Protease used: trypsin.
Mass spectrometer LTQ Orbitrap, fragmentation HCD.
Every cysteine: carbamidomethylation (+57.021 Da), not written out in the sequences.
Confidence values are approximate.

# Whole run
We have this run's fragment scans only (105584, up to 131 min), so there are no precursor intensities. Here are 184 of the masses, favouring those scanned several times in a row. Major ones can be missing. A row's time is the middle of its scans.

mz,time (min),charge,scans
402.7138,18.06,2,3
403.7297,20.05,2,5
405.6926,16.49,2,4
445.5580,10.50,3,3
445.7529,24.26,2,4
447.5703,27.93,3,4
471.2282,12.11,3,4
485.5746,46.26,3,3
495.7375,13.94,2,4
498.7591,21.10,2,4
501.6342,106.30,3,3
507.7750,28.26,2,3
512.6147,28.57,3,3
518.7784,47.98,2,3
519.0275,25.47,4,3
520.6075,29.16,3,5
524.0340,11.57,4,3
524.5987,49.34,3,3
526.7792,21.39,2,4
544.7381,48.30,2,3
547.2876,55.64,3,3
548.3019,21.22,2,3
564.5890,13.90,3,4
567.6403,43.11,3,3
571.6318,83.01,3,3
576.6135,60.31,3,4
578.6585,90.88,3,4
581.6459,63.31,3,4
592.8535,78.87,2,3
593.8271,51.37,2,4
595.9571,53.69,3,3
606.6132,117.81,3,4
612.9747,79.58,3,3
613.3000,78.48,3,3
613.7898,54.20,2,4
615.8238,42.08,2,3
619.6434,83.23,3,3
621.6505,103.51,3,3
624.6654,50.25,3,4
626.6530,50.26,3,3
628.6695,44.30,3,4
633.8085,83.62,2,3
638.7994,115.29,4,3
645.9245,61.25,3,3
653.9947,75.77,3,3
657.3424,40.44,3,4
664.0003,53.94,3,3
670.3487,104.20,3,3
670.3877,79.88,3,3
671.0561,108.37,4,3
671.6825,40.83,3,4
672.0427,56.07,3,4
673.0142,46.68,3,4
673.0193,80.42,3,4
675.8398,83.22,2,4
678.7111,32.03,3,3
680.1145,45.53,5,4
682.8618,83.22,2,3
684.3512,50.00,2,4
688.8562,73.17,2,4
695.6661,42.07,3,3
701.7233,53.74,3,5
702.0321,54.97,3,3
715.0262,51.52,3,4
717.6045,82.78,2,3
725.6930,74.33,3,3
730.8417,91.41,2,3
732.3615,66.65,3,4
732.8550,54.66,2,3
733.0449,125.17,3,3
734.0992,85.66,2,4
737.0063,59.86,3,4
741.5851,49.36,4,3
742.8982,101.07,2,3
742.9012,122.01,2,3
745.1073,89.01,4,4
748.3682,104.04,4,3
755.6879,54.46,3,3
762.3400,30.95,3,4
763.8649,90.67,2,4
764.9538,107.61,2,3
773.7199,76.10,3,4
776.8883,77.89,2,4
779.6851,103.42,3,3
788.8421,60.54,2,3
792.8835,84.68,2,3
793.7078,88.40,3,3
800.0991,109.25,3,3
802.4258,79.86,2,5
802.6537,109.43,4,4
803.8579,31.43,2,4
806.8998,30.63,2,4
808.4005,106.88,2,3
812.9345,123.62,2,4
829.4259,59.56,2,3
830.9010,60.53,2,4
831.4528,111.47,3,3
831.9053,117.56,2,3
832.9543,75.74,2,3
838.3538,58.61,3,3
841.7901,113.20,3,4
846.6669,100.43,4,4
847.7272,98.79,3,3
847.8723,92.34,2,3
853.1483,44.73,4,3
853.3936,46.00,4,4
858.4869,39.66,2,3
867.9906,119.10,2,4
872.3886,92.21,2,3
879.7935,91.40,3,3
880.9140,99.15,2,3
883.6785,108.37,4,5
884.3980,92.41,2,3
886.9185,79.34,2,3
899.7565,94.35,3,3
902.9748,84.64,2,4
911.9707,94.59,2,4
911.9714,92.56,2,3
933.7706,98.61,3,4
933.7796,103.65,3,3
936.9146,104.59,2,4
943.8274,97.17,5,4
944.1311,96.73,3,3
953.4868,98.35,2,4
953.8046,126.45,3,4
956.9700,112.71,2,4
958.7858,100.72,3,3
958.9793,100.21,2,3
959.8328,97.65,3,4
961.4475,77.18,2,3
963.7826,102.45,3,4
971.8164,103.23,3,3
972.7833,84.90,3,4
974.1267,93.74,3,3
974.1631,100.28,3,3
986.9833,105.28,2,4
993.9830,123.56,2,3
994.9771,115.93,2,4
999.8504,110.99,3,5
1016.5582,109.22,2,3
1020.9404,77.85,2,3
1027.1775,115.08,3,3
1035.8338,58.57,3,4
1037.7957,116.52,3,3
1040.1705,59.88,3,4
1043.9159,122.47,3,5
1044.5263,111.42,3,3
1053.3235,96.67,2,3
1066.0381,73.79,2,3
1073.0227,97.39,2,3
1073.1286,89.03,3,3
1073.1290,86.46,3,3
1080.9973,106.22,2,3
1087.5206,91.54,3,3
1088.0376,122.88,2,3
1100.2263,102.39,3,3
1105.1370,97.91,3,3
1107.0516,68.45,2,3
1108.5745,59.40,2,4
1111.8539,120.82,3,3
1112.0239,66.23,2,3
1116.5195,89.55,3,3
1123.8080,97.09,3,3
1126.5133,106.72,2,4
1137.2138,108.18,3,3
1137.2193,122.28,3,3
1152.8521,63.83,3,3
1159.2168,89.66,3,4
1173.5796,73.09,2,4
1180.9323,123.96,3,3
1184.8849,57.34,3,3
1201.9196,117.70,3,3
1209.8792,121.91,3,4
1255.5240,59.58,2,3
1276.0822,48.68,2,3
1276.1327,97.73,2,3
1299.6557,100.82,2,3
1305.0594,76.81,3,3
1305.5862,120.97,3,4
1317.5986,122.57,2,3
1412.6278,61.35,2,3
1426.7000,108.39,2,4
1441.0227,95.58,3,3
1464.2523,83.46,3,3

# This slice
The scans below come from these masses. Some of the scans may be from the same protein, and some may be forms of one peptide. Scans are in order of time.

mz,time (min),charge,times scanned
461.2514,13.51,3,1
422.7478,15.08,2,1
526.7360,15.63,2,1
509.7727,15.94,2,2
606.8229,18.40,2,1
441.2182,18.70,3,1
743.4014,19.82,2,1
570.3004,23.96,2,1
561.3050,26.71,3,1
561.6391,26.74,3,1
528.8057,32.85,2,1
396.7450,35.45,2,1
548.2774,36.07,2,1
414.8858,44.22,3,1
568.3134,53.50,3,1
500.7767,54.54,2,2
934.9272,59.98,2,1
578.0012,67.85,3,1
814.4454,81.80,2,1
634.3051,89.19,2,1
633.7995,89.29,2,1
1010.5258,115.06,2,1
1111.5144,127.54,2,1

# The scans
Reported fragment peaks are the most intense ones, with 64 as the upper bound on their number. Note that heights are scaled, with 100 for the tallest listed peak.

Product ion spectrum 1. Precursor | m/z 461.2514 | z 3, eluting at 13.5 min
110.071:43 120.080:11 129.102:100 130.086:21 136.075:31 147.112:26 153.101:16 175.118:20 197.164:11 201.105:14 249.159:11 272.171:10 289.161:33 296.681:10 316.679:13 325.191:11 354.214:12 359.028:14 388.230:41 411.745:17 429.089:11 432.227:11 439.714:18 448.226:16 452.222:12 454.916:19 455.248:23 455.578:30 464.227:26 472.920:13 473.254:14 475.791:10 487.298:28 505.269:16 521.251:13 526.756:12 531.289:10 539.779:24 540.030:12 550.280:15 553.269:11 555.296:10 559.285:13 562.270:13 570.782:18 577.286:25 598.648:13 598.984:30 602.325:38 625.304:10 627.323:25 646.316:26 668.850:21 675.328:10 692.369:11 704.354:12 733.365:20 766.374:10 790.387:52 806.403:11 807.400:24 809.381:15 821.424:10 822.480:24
Fragment annotation: 175.118 y1, 289.161 y3, 388.230 y4, 487.298 y5, 602.325 y6, 733.365 y7, 790.387 y8, 464.227 y9(2+), 521.251 y10(2+), 627.323 y12(2+), 296.681 b5(2+), 325.191 b6(2+), 448.226 b8(2+), 316.679 b6-17(2+), 439.714 b8-17(2+), 455.248 precursor-18(3+), 455.578 precursor-17(3+), 110.071 Imm-H
Match: KVINHGMDVVGGR
Reliability: 0.99

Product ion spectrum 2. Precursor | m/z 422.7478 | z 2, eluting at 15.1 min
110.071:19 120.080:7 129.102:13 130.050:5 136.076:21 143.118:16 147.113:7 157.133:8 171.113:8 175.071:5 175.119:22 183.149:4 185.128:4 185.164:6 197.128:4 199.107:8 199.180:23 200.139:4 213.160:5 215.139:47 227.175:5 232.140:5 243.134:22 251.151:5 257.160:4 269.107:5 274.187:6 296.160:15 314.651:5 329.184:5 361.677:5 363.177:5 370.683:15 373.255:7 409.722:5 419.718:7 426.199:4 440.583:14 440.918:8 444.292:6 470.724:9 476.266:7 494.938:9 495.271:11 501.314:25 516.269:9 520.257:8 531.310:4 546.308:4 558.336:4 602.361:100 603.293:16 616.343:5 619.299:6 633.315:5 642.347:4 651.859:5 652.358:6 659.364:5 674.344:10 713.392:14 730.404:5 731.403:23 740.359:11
Fragment annotation: 175.119 y1, 274.187 y2, 373.255 y3, 444.292 y4, 501.314 y5, 602.361 y6, 731.403 y7, 243.134 b2, 257.160 y2-17, 713.392 y7-18, 215.139 a2, 143.118 internal AV-28, 171.113 internal AV, 329.184 internal TGAV
Match: LETGAVVR
Reliability: 0.99

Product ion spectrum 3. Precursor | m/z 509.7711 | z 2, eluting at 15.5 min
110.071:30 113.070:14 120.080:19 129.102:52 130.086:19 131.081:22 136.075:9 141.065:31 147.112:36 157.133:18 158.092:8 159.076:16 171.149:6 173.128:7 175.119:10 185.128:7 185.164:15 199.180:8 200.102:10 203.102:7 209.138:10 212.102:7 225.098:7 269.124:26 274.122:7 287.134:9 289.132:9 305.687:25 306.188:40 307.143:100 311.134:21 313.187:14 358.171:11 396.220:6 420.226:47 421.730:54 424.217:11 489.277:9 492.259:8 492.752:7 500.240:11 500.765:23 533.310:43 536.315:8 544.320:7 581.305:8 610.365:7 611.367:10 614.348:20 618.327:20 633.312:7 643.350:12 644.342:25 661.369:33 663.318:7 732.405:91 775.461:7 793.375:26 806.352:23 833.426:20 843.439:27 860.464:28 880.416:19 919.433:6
Fragment annotation: 147.112 y1, 307.143 y2, 420.226 y3, 533.310 y4, 661.369 y5, 732.405 y6, 860.464 y7, 159.076 b2, 287.134 b3, 358.171 b4, 129.102 y1-18, 130.086 y1-17, 289.132 y2-18, 644.342 y5-17, 843.439 y7-17, 141.065 b2-18, 269.124 b3-18, 581.305 b6-18, 131.081 a2, 500.765 precursor-18(2+), 200.102 internal QA, 274.122 internal IC, 313.187 internal AQL
Match: GTQAQLICK
Reliability: 0.99

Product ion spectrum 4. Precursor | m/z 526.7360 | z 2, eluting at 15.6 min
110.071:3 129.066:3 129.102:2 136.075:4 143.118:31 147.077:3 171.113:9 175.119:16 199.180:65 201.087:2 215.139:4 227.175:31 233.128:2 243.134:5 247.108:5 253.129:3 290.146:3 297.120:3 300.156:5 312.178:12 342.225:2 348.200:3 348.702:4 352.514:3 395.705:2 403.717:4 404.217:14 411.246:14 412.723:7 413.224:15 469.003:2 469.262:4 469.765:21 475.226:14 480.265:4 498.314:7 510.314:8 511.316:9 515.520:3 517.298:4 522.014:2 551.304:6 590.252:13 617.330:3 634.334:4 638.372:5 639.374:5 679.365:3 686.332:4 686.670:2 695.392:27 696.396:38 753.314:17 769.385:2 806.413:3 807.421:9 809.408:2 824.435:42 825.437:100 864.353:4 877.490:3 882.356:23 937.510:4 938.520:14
Fragment annotation: 175.119 y1, 290.146 y2, 475.226 y4, 590.252 y5, 753.314 y6, 882.356 y7, 171.113 b2, 300.156 b3, 864.353 y7-18, 143.118 a2, 136.075 Imm-Y
Match: GIEYDGQDR
Reliability: 0.99

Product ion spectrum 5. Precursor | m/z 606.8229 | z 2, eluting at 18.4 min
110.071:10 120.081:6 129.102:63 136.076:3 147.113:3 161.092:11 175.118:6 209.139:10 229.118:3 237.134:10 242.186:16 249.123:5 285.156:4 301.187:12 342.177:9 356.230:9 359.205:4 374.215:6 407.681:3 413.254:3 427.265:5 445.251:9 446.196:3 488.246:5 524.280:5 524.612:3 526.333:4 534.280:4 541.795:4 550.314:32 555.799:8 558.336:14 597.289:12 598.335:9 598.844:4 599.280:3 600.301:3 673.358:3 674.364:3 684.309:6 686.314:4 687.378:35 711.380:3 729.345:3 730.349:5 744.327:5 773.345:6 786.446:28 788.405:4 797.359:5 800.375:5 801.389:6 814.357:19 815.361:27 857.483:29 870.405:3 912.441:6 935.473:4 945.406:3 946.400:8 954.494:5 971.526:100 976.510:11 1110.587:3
Fragment annotation: 147.113 y1, 301.187 y3, 976.510 y10, 237.134 b2, 342.177 b6(2+), 129.102 y1-18, 209.139 a2, 110.071 Imm-H, 120.081 Imm-F
Match: HVAEVFTGAPGK
Reliability: 0.35

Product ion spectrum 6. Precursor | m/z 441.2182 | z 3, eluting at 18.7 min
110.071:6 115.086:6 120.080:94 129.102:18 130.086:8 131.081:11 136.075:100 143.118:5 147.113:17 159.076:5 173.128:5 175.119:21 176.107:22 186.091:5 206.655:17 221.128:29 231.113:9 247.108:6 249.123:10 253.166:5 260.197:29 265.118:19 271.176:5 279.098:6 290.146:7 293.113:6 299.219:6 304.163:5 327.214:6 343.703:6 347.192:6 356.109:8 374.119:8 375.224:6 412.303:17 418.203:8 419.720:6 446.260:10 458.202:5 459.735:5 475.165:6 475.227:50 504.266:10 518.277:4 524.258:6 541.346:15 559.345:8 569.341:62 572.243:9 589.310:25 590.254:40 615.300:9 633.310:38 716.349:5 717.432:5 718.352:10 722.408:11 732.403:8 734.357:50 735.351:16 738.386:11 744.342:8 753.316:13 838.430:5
Relative to scan 4, this peptide measures about 269.18 Da heavier. Shared peaks include scan 4's y1, y2, y4, y5 and y6. Moved by the same mass: scan 4's b3 to 569.341 (b5 here).
Fragment annotation: 175.119 y1, 290.146 y2, 418.203 y3, 475.227 y4, 590.254 y5, 753.316 y6, 327.214 b3, 569.341 b5, 732.403 b6, 458.202 y4-17, 572.243 y5-18, 253.166 b2-17, 299.219 a3, 541.346 a5, 136.075 Imm-Y
Match: LRGIEYDGQDR
Reliability: 0.90

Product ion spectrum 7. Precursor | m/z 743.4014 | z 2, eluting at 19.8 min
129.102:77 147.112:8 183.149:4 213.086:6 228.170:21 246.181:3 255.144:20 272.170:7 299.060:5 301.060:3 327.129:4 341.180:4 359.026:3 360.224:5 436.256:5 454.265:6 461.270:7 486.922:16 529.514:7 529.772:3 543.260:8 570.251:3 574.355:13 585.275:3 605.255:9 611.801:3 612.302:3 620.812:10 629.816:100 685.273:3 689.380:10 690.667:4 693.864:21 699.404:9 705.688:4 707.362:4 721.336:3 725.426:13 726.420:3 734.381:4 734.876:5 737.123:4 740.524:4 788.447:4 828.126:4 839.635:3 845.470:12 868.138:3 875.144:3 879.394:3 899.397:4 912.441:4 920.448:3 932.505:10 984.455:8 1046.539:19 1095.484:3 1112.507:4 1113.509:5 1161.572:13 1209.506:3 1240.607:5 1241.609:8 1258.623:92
Fragment annotation: 147.112 y1, 246.181 y2, 360.224 y3, 461.270 y4, 574.355 y5, 689.380 y6, 788.447 y7, 845.470 y8, 932.505 y9, 1046.539 y10, 1161.572 y11, 1258.623 y12, 629.816 y12(2+), 693.864 y13(2+), 228.170 b2, 912.441 b9, 1240.607 b12, 620.812 b12(2+), 129.102 y1-18, 1241.609 y12-17, 611.801 b12-18(2+), 612.302 b12-17(2+), 734.876 precursor-17(2+), 213.086 internal PD, 327.129 internal PDN, 341.180 internal KPD, 570.251 internal PDNSGV
Match: VKPDNSGVDLTNVK
Reliability: 0.99

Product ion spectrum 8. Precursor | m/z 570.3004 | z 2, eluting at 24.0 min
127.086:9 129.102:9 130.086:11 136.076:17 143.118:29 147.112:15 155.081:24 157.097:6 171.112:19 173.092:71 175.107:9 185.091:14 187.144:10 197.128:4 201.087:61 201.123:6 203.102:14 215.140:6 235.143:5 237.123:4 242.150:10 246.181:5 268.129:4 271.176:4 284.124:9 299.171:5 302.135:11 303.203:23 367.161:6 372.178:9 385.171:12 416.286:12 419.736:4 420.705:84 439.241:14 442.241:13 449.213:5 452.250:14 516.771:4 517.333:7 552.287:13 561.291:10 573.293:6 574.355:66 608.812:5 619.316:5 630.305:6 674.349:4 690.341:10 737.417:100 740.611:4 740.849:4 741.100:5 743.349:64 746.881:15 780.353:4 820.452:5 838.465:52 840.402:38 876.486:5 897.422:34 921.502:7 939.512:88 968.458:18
Fragment annotation: 147.112 y1, 246.181 y2, 303.203 y3, 416.286 y4, 517.333 y5, 574.355 y6, 737.417 y7, 838.465 y8, 419.736 y8(2+), 939.512 y9, 201.087 b2, 302.135 b3, 129.102 y1-18, 130.086 y1-17, 820.452 y8-18, 921.502 y9-18, 284.124 b3-18, 385.171 b4-18, 173.092 a2, 561.291 precursor-18(2+), 143.118 internal IG-28, 157.097 internal GV, 171.112 internal IG, 175.107 internal TT-28, 185.091 internal TT-18, 187.144 internal TI-28, 197.128 internal TI-18, 203.102 internal TT, 215.140 internal TI, 136.076 Imm-Y
Match: AETTYGTIGVK
Reliability: 0.99

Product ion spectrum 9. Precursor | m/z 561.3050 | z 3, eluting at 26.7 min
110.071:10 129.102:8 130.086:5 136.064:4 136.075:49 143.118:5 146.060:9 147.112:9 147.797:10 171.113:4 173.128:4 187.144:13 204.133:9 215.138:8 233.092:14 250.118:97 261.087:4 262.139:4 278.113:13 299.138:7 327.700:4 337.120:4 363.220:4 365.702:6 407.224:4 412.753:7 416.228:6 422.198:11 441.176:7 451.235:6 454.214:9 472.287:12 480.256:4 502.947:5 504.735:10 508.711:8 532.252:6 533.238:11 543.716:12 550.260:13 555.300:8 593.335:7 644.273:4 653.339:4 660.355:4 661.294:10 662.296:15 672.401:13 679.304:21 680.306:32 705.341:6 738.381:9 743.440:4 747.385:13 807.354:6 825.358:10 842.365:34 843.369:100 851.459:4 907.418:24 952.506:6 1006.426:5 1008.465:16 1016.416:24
Fragment annotation: 147.112 y1, 738.381 y6, 851.459 y7, 952.506 y8, 480.256 b5, 593.335 b6, 365.702 b7(2+), 416.228 b8(2+), 129.102 y1-18, 130.086 y1-17, 407.224 b8-18(2+), 653.339 b12-17(2+), 555.300 precursor-18(3+), 110.071 Imm-H, 136.075 Imm-Y
Match: TGHALLHTLYQSNVK
Reliability: 0.90

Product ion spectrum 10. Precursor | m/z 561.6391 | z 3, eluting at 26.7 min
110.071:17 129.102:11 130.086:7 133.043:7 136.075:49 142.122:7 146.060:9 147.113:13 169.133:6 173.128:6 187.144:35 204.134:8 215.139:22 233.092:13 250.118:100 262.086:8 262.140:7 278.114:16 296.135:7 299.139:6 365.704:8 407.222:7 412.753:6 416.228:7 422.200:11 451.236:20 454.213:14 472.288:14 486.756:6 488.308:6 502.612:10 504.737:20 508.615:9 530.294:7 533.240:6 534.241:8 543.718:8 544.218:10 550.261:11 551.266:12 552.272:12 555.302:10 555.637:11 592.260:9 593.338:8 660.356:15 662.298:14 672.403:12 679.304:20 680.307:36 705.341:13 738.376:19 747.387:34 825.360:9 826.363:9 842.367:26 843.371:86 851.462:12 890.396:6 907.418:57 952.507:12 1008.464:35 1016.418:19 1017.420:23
Fragment annotation: 147.113 y1, 738.376 y6, 851.462 y7, 952.507 y8, 508.615 y13(3+), 296.135 b3, 593.338 b6, 365.704 b7(2+), 416.228 b8(2+), 129.102 y1-18, 130.086 y1-17, 407.222 b8-18(2+), 555.302 precursor-18(3+), 110.071 Imm-H, 136.075 Imm-Y, 555.637 precursor-18(3+) M+1
Match: TGHALLHTLYQSNVK selected as M+1
Reliability: 0.85

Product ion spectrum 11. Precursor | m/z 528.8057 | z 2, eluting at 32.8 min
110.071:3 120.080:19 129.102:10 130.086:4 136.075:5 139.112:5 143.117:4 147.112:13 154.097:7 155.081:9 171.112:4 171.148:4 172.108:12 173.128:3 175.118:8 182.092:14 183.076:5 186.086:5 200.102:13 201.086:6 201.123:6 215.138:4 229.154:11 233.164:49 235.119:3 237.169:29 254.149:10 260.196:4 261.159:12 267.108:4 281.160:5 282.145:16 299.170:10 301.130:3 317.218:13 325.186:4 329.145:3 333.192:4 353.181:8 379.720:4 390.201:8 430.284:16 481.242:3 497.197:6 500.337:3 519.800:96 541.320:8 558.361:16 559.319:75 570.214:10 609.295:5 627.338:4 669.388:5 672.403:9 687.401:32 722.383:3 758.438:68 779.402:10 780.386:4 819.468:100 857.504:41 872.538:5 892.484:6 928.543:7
Fragment annotation: 147.112 y1, 260.196 y2, 317.218 y3, 558.361 y5, 687.401 y6, 758.438 y7, 379.720 y7(2+), 857.504 y8, 928.543 y9, 200.102 b2, 299.170 b3, 129.102 y1-18, 130.086 y1-17, 669.388 y6-18, 182.092 b2-18, 183.076 b2-17, 281.160 b3-18, 282.145 b3-17, 353.181 b4-17, 481.242 b5-18, 609.295 b6-18, 722.383 b7-18, 779.402 b8-18, 780.386 b8-17, 892.484 b9-18, 172.108 a2, 519.800 precursor-18(2+), 143.117 internal AV-28, 171.112 internal AV, 201.086 internal AE, 329.145 internal AEQ
Match: QAVAEQLGIK
Reliability: 0.99

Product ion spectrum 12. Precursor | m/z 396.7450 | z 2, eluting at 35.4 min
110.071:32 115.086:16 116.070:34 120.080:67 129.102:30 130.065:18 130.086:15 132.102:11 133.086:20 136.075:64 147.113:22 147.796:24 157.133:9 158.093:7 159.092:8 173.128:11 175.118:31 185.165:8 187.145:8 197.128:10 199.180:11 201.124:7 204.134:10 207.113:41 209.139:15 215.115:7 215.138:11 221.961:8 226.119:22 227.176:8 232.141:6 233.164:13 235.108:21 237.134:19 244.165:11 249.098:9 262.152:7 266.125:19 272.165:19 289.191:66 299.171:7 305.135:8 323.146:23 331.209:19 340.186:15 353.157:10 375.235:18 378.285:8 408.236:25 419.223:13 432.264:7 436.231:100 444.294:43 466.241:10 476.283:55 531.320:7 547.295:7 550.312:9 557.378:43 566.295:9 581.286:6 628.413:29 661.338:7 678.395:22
Fragment annotation: 175.118 y1, 232.141 y2, 331.209 y3, 444.294 y4, 557.378 y5, 628.413 y6, 235.108 b2, 158.093 y1-17, 215.115 y2-17, 207.113 a2, 136.075 Imm-Y
Match: YAILVGR selected as M+1
Reliability: 0.99

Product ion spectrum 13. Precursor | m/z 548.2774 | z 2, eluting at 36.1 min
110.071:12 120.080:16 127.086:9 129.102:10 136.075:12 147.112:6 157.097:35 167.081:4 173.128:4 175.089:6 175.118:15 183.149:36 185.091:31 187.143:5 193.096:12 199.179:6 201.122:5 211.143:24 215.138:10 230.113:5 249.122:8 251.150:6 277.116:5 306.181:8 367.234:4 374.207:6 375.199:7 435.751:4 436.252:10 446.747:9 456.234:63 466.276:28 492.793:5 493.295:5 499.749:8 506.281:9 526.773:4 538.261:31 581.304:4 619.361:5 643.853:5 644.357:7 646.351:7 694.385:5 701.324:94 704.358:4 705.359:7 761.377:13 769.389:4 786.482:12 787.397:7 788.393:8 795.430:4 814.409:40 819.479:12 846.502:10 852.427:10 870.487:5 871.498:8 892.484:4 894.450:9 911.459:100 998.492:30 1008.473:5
Fragment annotation: 175.118 y1, 375.199 y3, 538.261 y4, 701.324 y5, 814.409 y6, 911.459 y7, 456.234 y7(2+), 998.492 y8, 499.749 y8(2+), 185.091 b2, 167.081 b2-18, 157.097 a2, 183.149 internal PL-28, 211.143 internal PL, 374.207 internal PLY, 136.075 Imm-Y
Match: PSPLYYAER
Reliability: 0.99

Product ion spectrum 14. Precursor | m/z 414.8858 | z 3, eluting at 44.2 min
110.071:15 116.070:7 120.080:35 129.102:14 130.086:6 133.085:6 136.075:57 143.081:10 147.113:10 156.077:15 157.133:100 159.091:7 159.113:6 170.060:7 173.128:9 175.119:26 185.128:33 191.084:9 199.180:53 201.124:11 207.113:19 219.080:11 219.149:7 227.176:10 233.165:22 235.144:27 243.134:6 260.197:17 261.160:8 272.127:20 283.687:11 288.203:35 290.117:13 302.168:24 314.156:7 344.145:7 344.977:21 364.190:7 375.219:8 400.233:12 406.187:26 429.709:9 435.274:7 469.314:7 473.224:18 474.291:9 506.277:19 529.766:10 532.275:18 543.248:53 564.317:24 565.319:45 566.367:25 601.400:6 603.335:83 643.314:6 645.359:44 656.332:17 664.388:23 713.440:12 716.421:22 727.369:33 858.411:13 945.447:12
Fragment annotation: 175.119 y1, 406.187 y3, 543.248 y4, 272.127 y4(2+), 656.332 y5, 727.369 y6, 364.190 y6(2+), 858.411 y7, 429.709 y7(2+), 945.447 y8, 473.224 y8(2+), 529.766 y9(2+), 185.128 b2, 157.133 a2, 290.117 internal SMA, 110.071 Imm-H
Match: ALLSMAIHACR
Reliability: 0.99

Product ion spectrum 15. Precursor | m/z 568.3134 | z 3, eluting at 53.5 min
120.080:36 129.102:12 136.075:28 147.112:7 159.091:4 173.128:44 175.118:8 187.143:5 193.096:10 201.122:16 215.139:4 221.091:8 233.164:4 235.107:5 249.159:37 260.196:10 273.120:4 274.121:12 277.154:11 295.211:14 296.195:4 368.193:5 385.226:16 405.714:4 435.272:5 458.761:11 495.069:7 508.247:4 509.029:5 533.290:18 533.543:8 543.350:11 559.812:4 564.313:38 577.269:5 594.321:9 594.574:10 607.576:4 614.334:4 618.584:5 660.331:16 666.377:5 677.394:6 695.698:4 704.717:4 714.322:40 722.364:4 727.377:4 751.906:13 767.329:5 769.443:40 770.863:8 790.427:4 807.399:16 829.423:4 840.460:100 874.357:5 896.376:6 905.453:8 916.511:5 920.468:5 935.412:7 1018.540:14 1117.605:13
Fragment annotation: 147.112 y1, 260.196 y2, 790.427 y7, 905.453 y8, 1018.540 y9, 1117.605 y10, 666.377 y12(2+), 751.906 y14(2+), 201.122 b2, 722.364 b14(2+), 129.102 y1-18, 173.128 a2
Match: SLGNTIVLN[+0.9840]ATDKDIK
Reliability: 0.90

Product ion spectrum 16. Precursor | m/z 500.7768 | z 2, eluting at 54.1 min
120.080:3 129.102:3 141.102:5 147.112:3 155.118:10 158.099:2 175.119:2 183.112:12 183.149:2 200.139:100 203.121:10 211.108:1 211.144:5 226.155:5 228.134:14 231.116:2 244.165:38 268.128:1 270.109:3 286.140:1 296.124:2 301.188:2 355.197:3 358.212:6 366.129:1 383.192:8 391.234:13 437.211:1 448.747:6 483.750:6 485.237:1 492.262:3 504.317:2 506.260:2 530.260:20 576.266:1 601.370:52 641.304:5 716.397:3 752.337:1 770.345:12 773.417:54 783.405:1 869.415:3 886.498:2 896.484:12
Fragment annotation: 147.112 y1, 244.165 y2, 358.212 y3, 530.260 b5, 129.102 y1-18, 226.155 y2-18, 211.108 b2-18, 492.262 precursor-17(2+)
Match: DLMLGLNPK
Reliability: 0.95
Likely also present: MVEGFFDR (2+, m/z 500.73): 175.119 y1, 231.116 b2, 437.211 y3, 641.304 y5, 770.345 y6, 869.415 y7

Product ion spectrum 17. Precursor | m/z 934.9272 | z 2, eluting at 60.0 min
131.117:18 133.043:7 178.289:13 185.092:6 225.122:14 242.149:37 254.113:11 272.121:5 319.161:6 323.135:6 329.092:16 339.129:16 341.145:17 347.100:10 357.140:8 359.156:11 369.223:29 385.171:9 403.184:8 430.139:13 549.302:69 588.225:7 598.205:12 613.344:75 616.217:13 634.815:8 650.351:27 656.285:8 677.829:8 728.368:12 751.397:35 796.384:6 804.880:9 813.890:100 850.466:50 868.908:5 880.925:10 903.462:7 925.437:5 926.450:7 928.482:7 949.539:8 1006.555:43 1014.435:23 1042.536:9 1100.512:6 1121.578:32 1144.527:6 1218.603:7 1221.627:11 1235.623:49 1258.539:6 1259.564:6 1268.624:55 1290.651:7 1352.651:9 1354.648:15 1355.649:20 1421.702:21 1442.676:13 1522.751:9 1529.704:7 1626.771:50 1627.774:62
Fragment annotation: 549.302 y5, 650.351 y6, 751.397 y7, 850.466 y8, 949.539 y9, 1006.555 y10, 1121.578 y11, 1235.623 y12, 1421.702 y13, 1522.751 y14, 347.100 b3, 1218.603 y12-17, 329.092 b3-18, 430.139 b4-18, 616.217 b5-18, 272.121 internal DGV, 133.043 Imm-C(cam)
Match: EGCTWNDGVVTTPTGFK
Reliability: 0.99
Likely also present: LQPSSSPENSLDPFPPR (2+, m/z 934.46): 242.149 b2, 369.223 y3, 613.344 y5, 728.368 y6, 928.482 y8, 1042.536 y9, 1268.624 y11, 1355.649 y12, 1626.771 y15

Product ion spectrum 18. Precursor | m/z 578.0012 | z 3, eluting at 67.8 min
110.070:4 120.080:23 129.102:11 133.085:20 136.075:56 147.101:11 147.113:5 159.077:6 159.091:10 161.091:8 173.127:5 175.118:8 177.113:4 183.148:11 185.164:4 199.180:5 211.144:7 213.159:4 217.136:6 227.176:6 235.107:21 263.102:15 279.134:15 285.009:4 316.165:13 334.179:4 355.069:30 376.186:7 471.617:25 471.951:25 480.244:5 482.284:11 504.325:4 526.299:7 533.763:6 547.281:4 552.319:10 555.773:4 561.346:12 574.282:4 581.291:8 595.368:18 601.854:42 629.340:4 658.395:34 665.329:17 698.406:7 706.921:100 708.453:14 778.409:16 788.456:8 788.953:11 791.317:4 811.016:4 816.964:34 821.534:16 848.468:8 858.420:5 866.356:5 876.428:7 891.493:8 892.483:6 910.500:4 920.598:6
Fragment annotation: 175.118 y1, 848.468 y8, 552.319 y10(2+), 601.854 y11(2+), 658.395 y12(2+), 706.921 y13(2+), 471.617 y13(3+), 788.456 y14(2+), 816.964 y15(2+), 698.406 y13-17(2+), 526.299 b10-17(2+), 129.102 a2, 183.148 internal PL-28, 185.164 internal LV-28, 211.144 internal PL, 213.159 internal LV, 136.075 Imm-Y, 471.951 y13(3+) M+1, 788.953 y14(2+) M+1
Match: VGYPLVVRPSYVLGGR
Reliability: 0.99

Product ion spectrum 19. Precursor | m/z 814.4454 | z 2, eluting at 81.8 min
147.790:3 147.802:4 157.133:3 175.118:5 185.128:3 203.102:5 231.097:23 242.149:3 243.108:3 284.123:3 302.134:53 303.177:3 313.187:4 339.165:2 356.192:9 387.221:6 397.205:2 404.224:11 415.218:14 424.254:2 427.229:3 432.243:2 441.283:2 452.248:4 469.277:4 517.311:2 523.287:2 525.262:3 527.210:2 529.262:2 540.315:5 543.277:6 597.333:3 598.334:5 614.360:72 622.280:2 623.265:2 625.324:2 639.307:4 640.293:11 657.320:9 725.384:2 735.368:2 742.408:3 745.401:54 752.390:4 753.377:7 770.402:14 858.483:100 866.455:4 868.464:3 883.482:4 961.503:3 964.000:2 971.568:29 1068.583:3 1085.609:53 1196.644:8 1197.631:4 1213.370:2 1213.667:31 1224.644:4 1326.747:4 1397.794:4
Fragment annotation: 175.118 y1, 303.177 y2, 404.224 y3, 517.311 y4, 614.360 y5, 745.401 y6, 858.483 y7, 971.568 y8, 1085.609 y9, 1213.667 y10, 1326.747 y11, 1397.794 y12, 231.097 b2, 302.134 b3, 415.218 b4, 543.277 b5, 657.320 b6, 770.402 b7, 883.482 b8, 597.333 y5-17, 1068.583 y9-17, 1196.644 y10-17, 598.334 y10-18(2+), 284.123 b3-18, 397.205 b4-18, 525.262 b5-18, 639.307 b6-18, 640.293 b6-17, 752.390 b7-18, 753.377 b7-17, 866.455 b8-17, 203.102 a2, 387.221 a4, 742.408 a7, 157.133 internal AL-28, 185.128 internal AL, 242.149 internal LQ, 243.108 internal QN, 313.187 internal ALQ, 356.192 internal LQN, 427.229 internal ALQN, 469.277 internal LQNI
Match: TEALQNILMPITQR
Reliability: 0.99

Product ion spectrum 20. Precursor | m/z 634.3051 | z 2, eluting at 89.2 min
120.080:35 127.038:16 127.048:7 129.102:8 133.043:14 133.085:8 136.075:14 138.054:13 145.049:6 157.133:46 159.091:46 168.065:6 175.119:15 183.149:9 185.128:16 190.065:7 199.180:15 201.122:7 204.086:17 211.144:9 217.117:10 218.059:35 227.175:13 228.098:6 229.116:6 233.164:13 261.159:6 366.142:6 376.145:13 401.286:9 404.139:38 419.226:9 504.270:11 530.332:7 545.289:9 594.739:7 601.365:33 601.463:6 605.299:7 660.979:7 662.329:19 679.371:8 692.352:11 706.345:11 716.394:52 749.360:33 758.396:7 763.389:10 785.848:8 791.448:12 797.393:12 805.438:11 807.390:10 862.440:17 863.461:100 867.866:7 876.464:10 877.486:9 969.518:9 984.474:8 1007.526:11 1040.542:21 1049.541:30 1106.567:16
Fragment annotation: 175.119 y1, 401.286 y3, 530.332 y4, 601.365 y5, 716.394 y6, 863.461 y7, 1049.541 y8, 1106.567 y9, 218.059 b2, 404.139 b3, 133.043 a1, 190.065 a2, 376.145 a3, 199.180 internal IL-28, 227.175 internal IL, 120.080 Imm-F, 159.091 Imm-W
Match: CGWFDAEILR selected as M+1
Reliability: 0.99

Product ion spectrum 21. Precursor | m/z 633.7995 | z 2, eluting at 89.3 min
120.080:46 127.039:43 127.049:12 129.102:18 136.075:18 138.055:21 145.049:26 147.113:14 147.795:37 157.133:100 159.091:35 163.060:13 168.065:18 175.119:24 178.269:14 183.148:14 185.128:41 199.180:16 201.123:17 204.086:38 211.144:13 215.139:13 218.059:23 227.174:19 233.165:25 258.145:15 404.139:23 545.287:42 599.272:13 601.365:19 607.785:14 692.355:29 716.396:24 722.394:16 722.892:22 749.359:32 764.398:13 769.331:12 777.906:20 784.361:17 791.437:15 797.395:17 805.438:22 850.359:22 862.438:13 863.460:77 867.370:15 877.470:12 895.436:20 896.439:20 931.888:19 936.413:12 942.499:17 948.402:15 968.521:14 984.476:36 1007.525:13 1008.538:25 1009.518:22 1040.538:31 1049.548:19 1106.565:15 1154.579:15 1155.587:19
Fragment annotation: 175.119 y1, 601.365 y5, 716.396 y6, 863.460 y7, 1049.548 y8, 1106.565 y9, 218.059 b2, 404.139 b3, 120.080 Imm-F, 159.091 Imm-W
Match: CGWFDAEILR
Reliability: 0.99

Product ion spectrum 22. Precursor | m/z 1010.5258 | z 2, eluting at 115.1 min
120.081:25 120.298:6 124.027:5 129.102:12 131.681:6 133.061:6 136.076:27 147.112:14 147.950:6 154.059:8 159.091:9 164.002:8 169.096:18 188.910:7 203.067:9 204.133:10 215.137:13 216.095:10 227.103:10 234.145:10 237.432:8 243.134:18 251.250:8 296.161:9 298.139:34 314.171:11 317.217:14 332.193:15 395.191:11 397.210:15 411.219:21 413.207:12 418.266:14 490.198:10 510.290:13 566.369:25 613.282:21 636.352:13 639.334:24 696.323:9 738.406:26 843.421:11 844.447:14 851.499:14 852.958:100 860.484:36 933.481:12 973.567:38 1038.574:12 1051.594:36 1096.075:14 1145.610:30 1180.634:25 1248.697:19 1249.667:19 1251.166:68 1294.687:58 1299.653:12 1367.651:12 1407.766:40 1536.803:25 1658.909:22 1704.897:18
Fragment annotation: 147.112 y1, 234.145 y2, 397.210 y3, 510.290 y4, 639.334 y5, 738.406 y6, 851.499 y7, 1051.594 y9, 1180.634 y10, 1294.687 y11, 1407.766 y12, 1536.803 y13, 1704.897 y15, 852.958 y15(2+), 203.067 b2, 413.207 b4, 613.282 b6, 129.102 y1-18, 844.447 y15-17(2+), 298.139 b3-18, 395.191 b4-18, 169.096 internal PA, 215.137 internal EI-28, 243.134 internal EI, 296.161 internal AEI-18, 314.171 internal AEI, 136.076 Imm-Y
Match: SDLPAEINESLIVELYSK
Reliability: 0.99

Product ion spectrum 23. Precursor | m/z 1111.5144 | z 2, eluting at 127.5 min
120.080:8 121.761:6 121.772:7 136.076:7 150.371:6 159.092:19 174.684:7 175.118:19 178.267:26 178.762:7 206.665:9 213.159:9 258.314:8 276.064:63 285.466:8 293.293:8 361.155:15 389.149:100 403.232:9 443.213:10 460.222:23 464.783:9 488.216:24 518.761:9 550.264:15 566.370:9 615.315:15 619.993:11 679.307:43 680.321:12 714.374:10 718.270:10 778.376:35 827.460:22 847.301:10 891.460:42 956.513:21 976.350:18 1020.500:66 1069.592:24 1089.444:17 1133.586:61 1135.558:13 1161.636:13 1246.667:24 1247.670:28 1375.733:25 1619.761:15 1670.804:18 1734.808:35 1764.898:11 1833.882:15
Fragment annotation: 175.118 y1, 403.232 y3, 550.264 y4, 679.307 y5, 778.376 y6, 891.460 y7, 1020.500 y8, 1133.586 y9, 1246.667 y10, 1734.808 y14, 1833.882 y15, 276.064 b2, 389.149 b3, 488.216 b4, 718.270 b6, 976.350 b8, 1089.444 b9, 714.374 y6-64, 827.460 y7-64, 1069.592 y9-64, 1670.804 y14-64, 361.155 a3, 460.222 a4, 213.159 internal LV, 443.213 internal DLVD, 1247.670 y10 M+1
Match: CDLVDDEELLELVEM[+15.9949]EVR
Reliability: 0.99

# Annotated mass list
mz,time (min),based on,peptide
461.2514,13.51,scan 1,KVINHGMDVVGGR
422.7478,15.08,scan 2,LETGAVVR
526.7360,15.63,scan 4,GIEYDGQDR
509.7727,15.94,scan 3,GTQAQLICK
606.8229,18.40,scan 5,HVAEVFTGAPGK (only a guess)
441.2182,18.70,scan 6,LRGIEYDGQDR
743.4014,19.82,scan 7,VKPDNSGVDLTNVK
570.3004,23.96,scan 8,AETTYGTIGVK
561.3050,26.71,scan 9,TGHALLHTLYQSNVK
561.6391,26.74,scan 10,TGHALLHTLYQSNVK selected as M+1
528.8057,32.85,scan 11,QAVAEQLGIK
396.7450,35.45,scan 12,YAILVGR selected as M+1
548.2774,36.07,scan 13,PSPLYYAER
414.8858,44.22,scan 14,ALLSMAIHACR
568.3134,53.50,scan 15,SLGNTIVLN[+0.9840]ATDKDIK
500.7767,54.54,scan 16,DLMLGLNPK
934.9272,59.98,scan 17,EGCTWNDGVVTTPTGFK
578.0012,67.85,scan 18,VGYPLVVRPSYVLGGR
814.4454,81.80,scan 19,TEALQNILMPITQR
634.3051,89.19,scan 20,CGWFDAEILR selected as M+1
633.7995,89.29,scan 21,CGWFDAEILR
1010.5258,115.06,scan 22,SDLPAEINESLIVELYSK
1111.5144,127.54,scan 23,CDLVDDEELLELVEM[+15.9949]EVR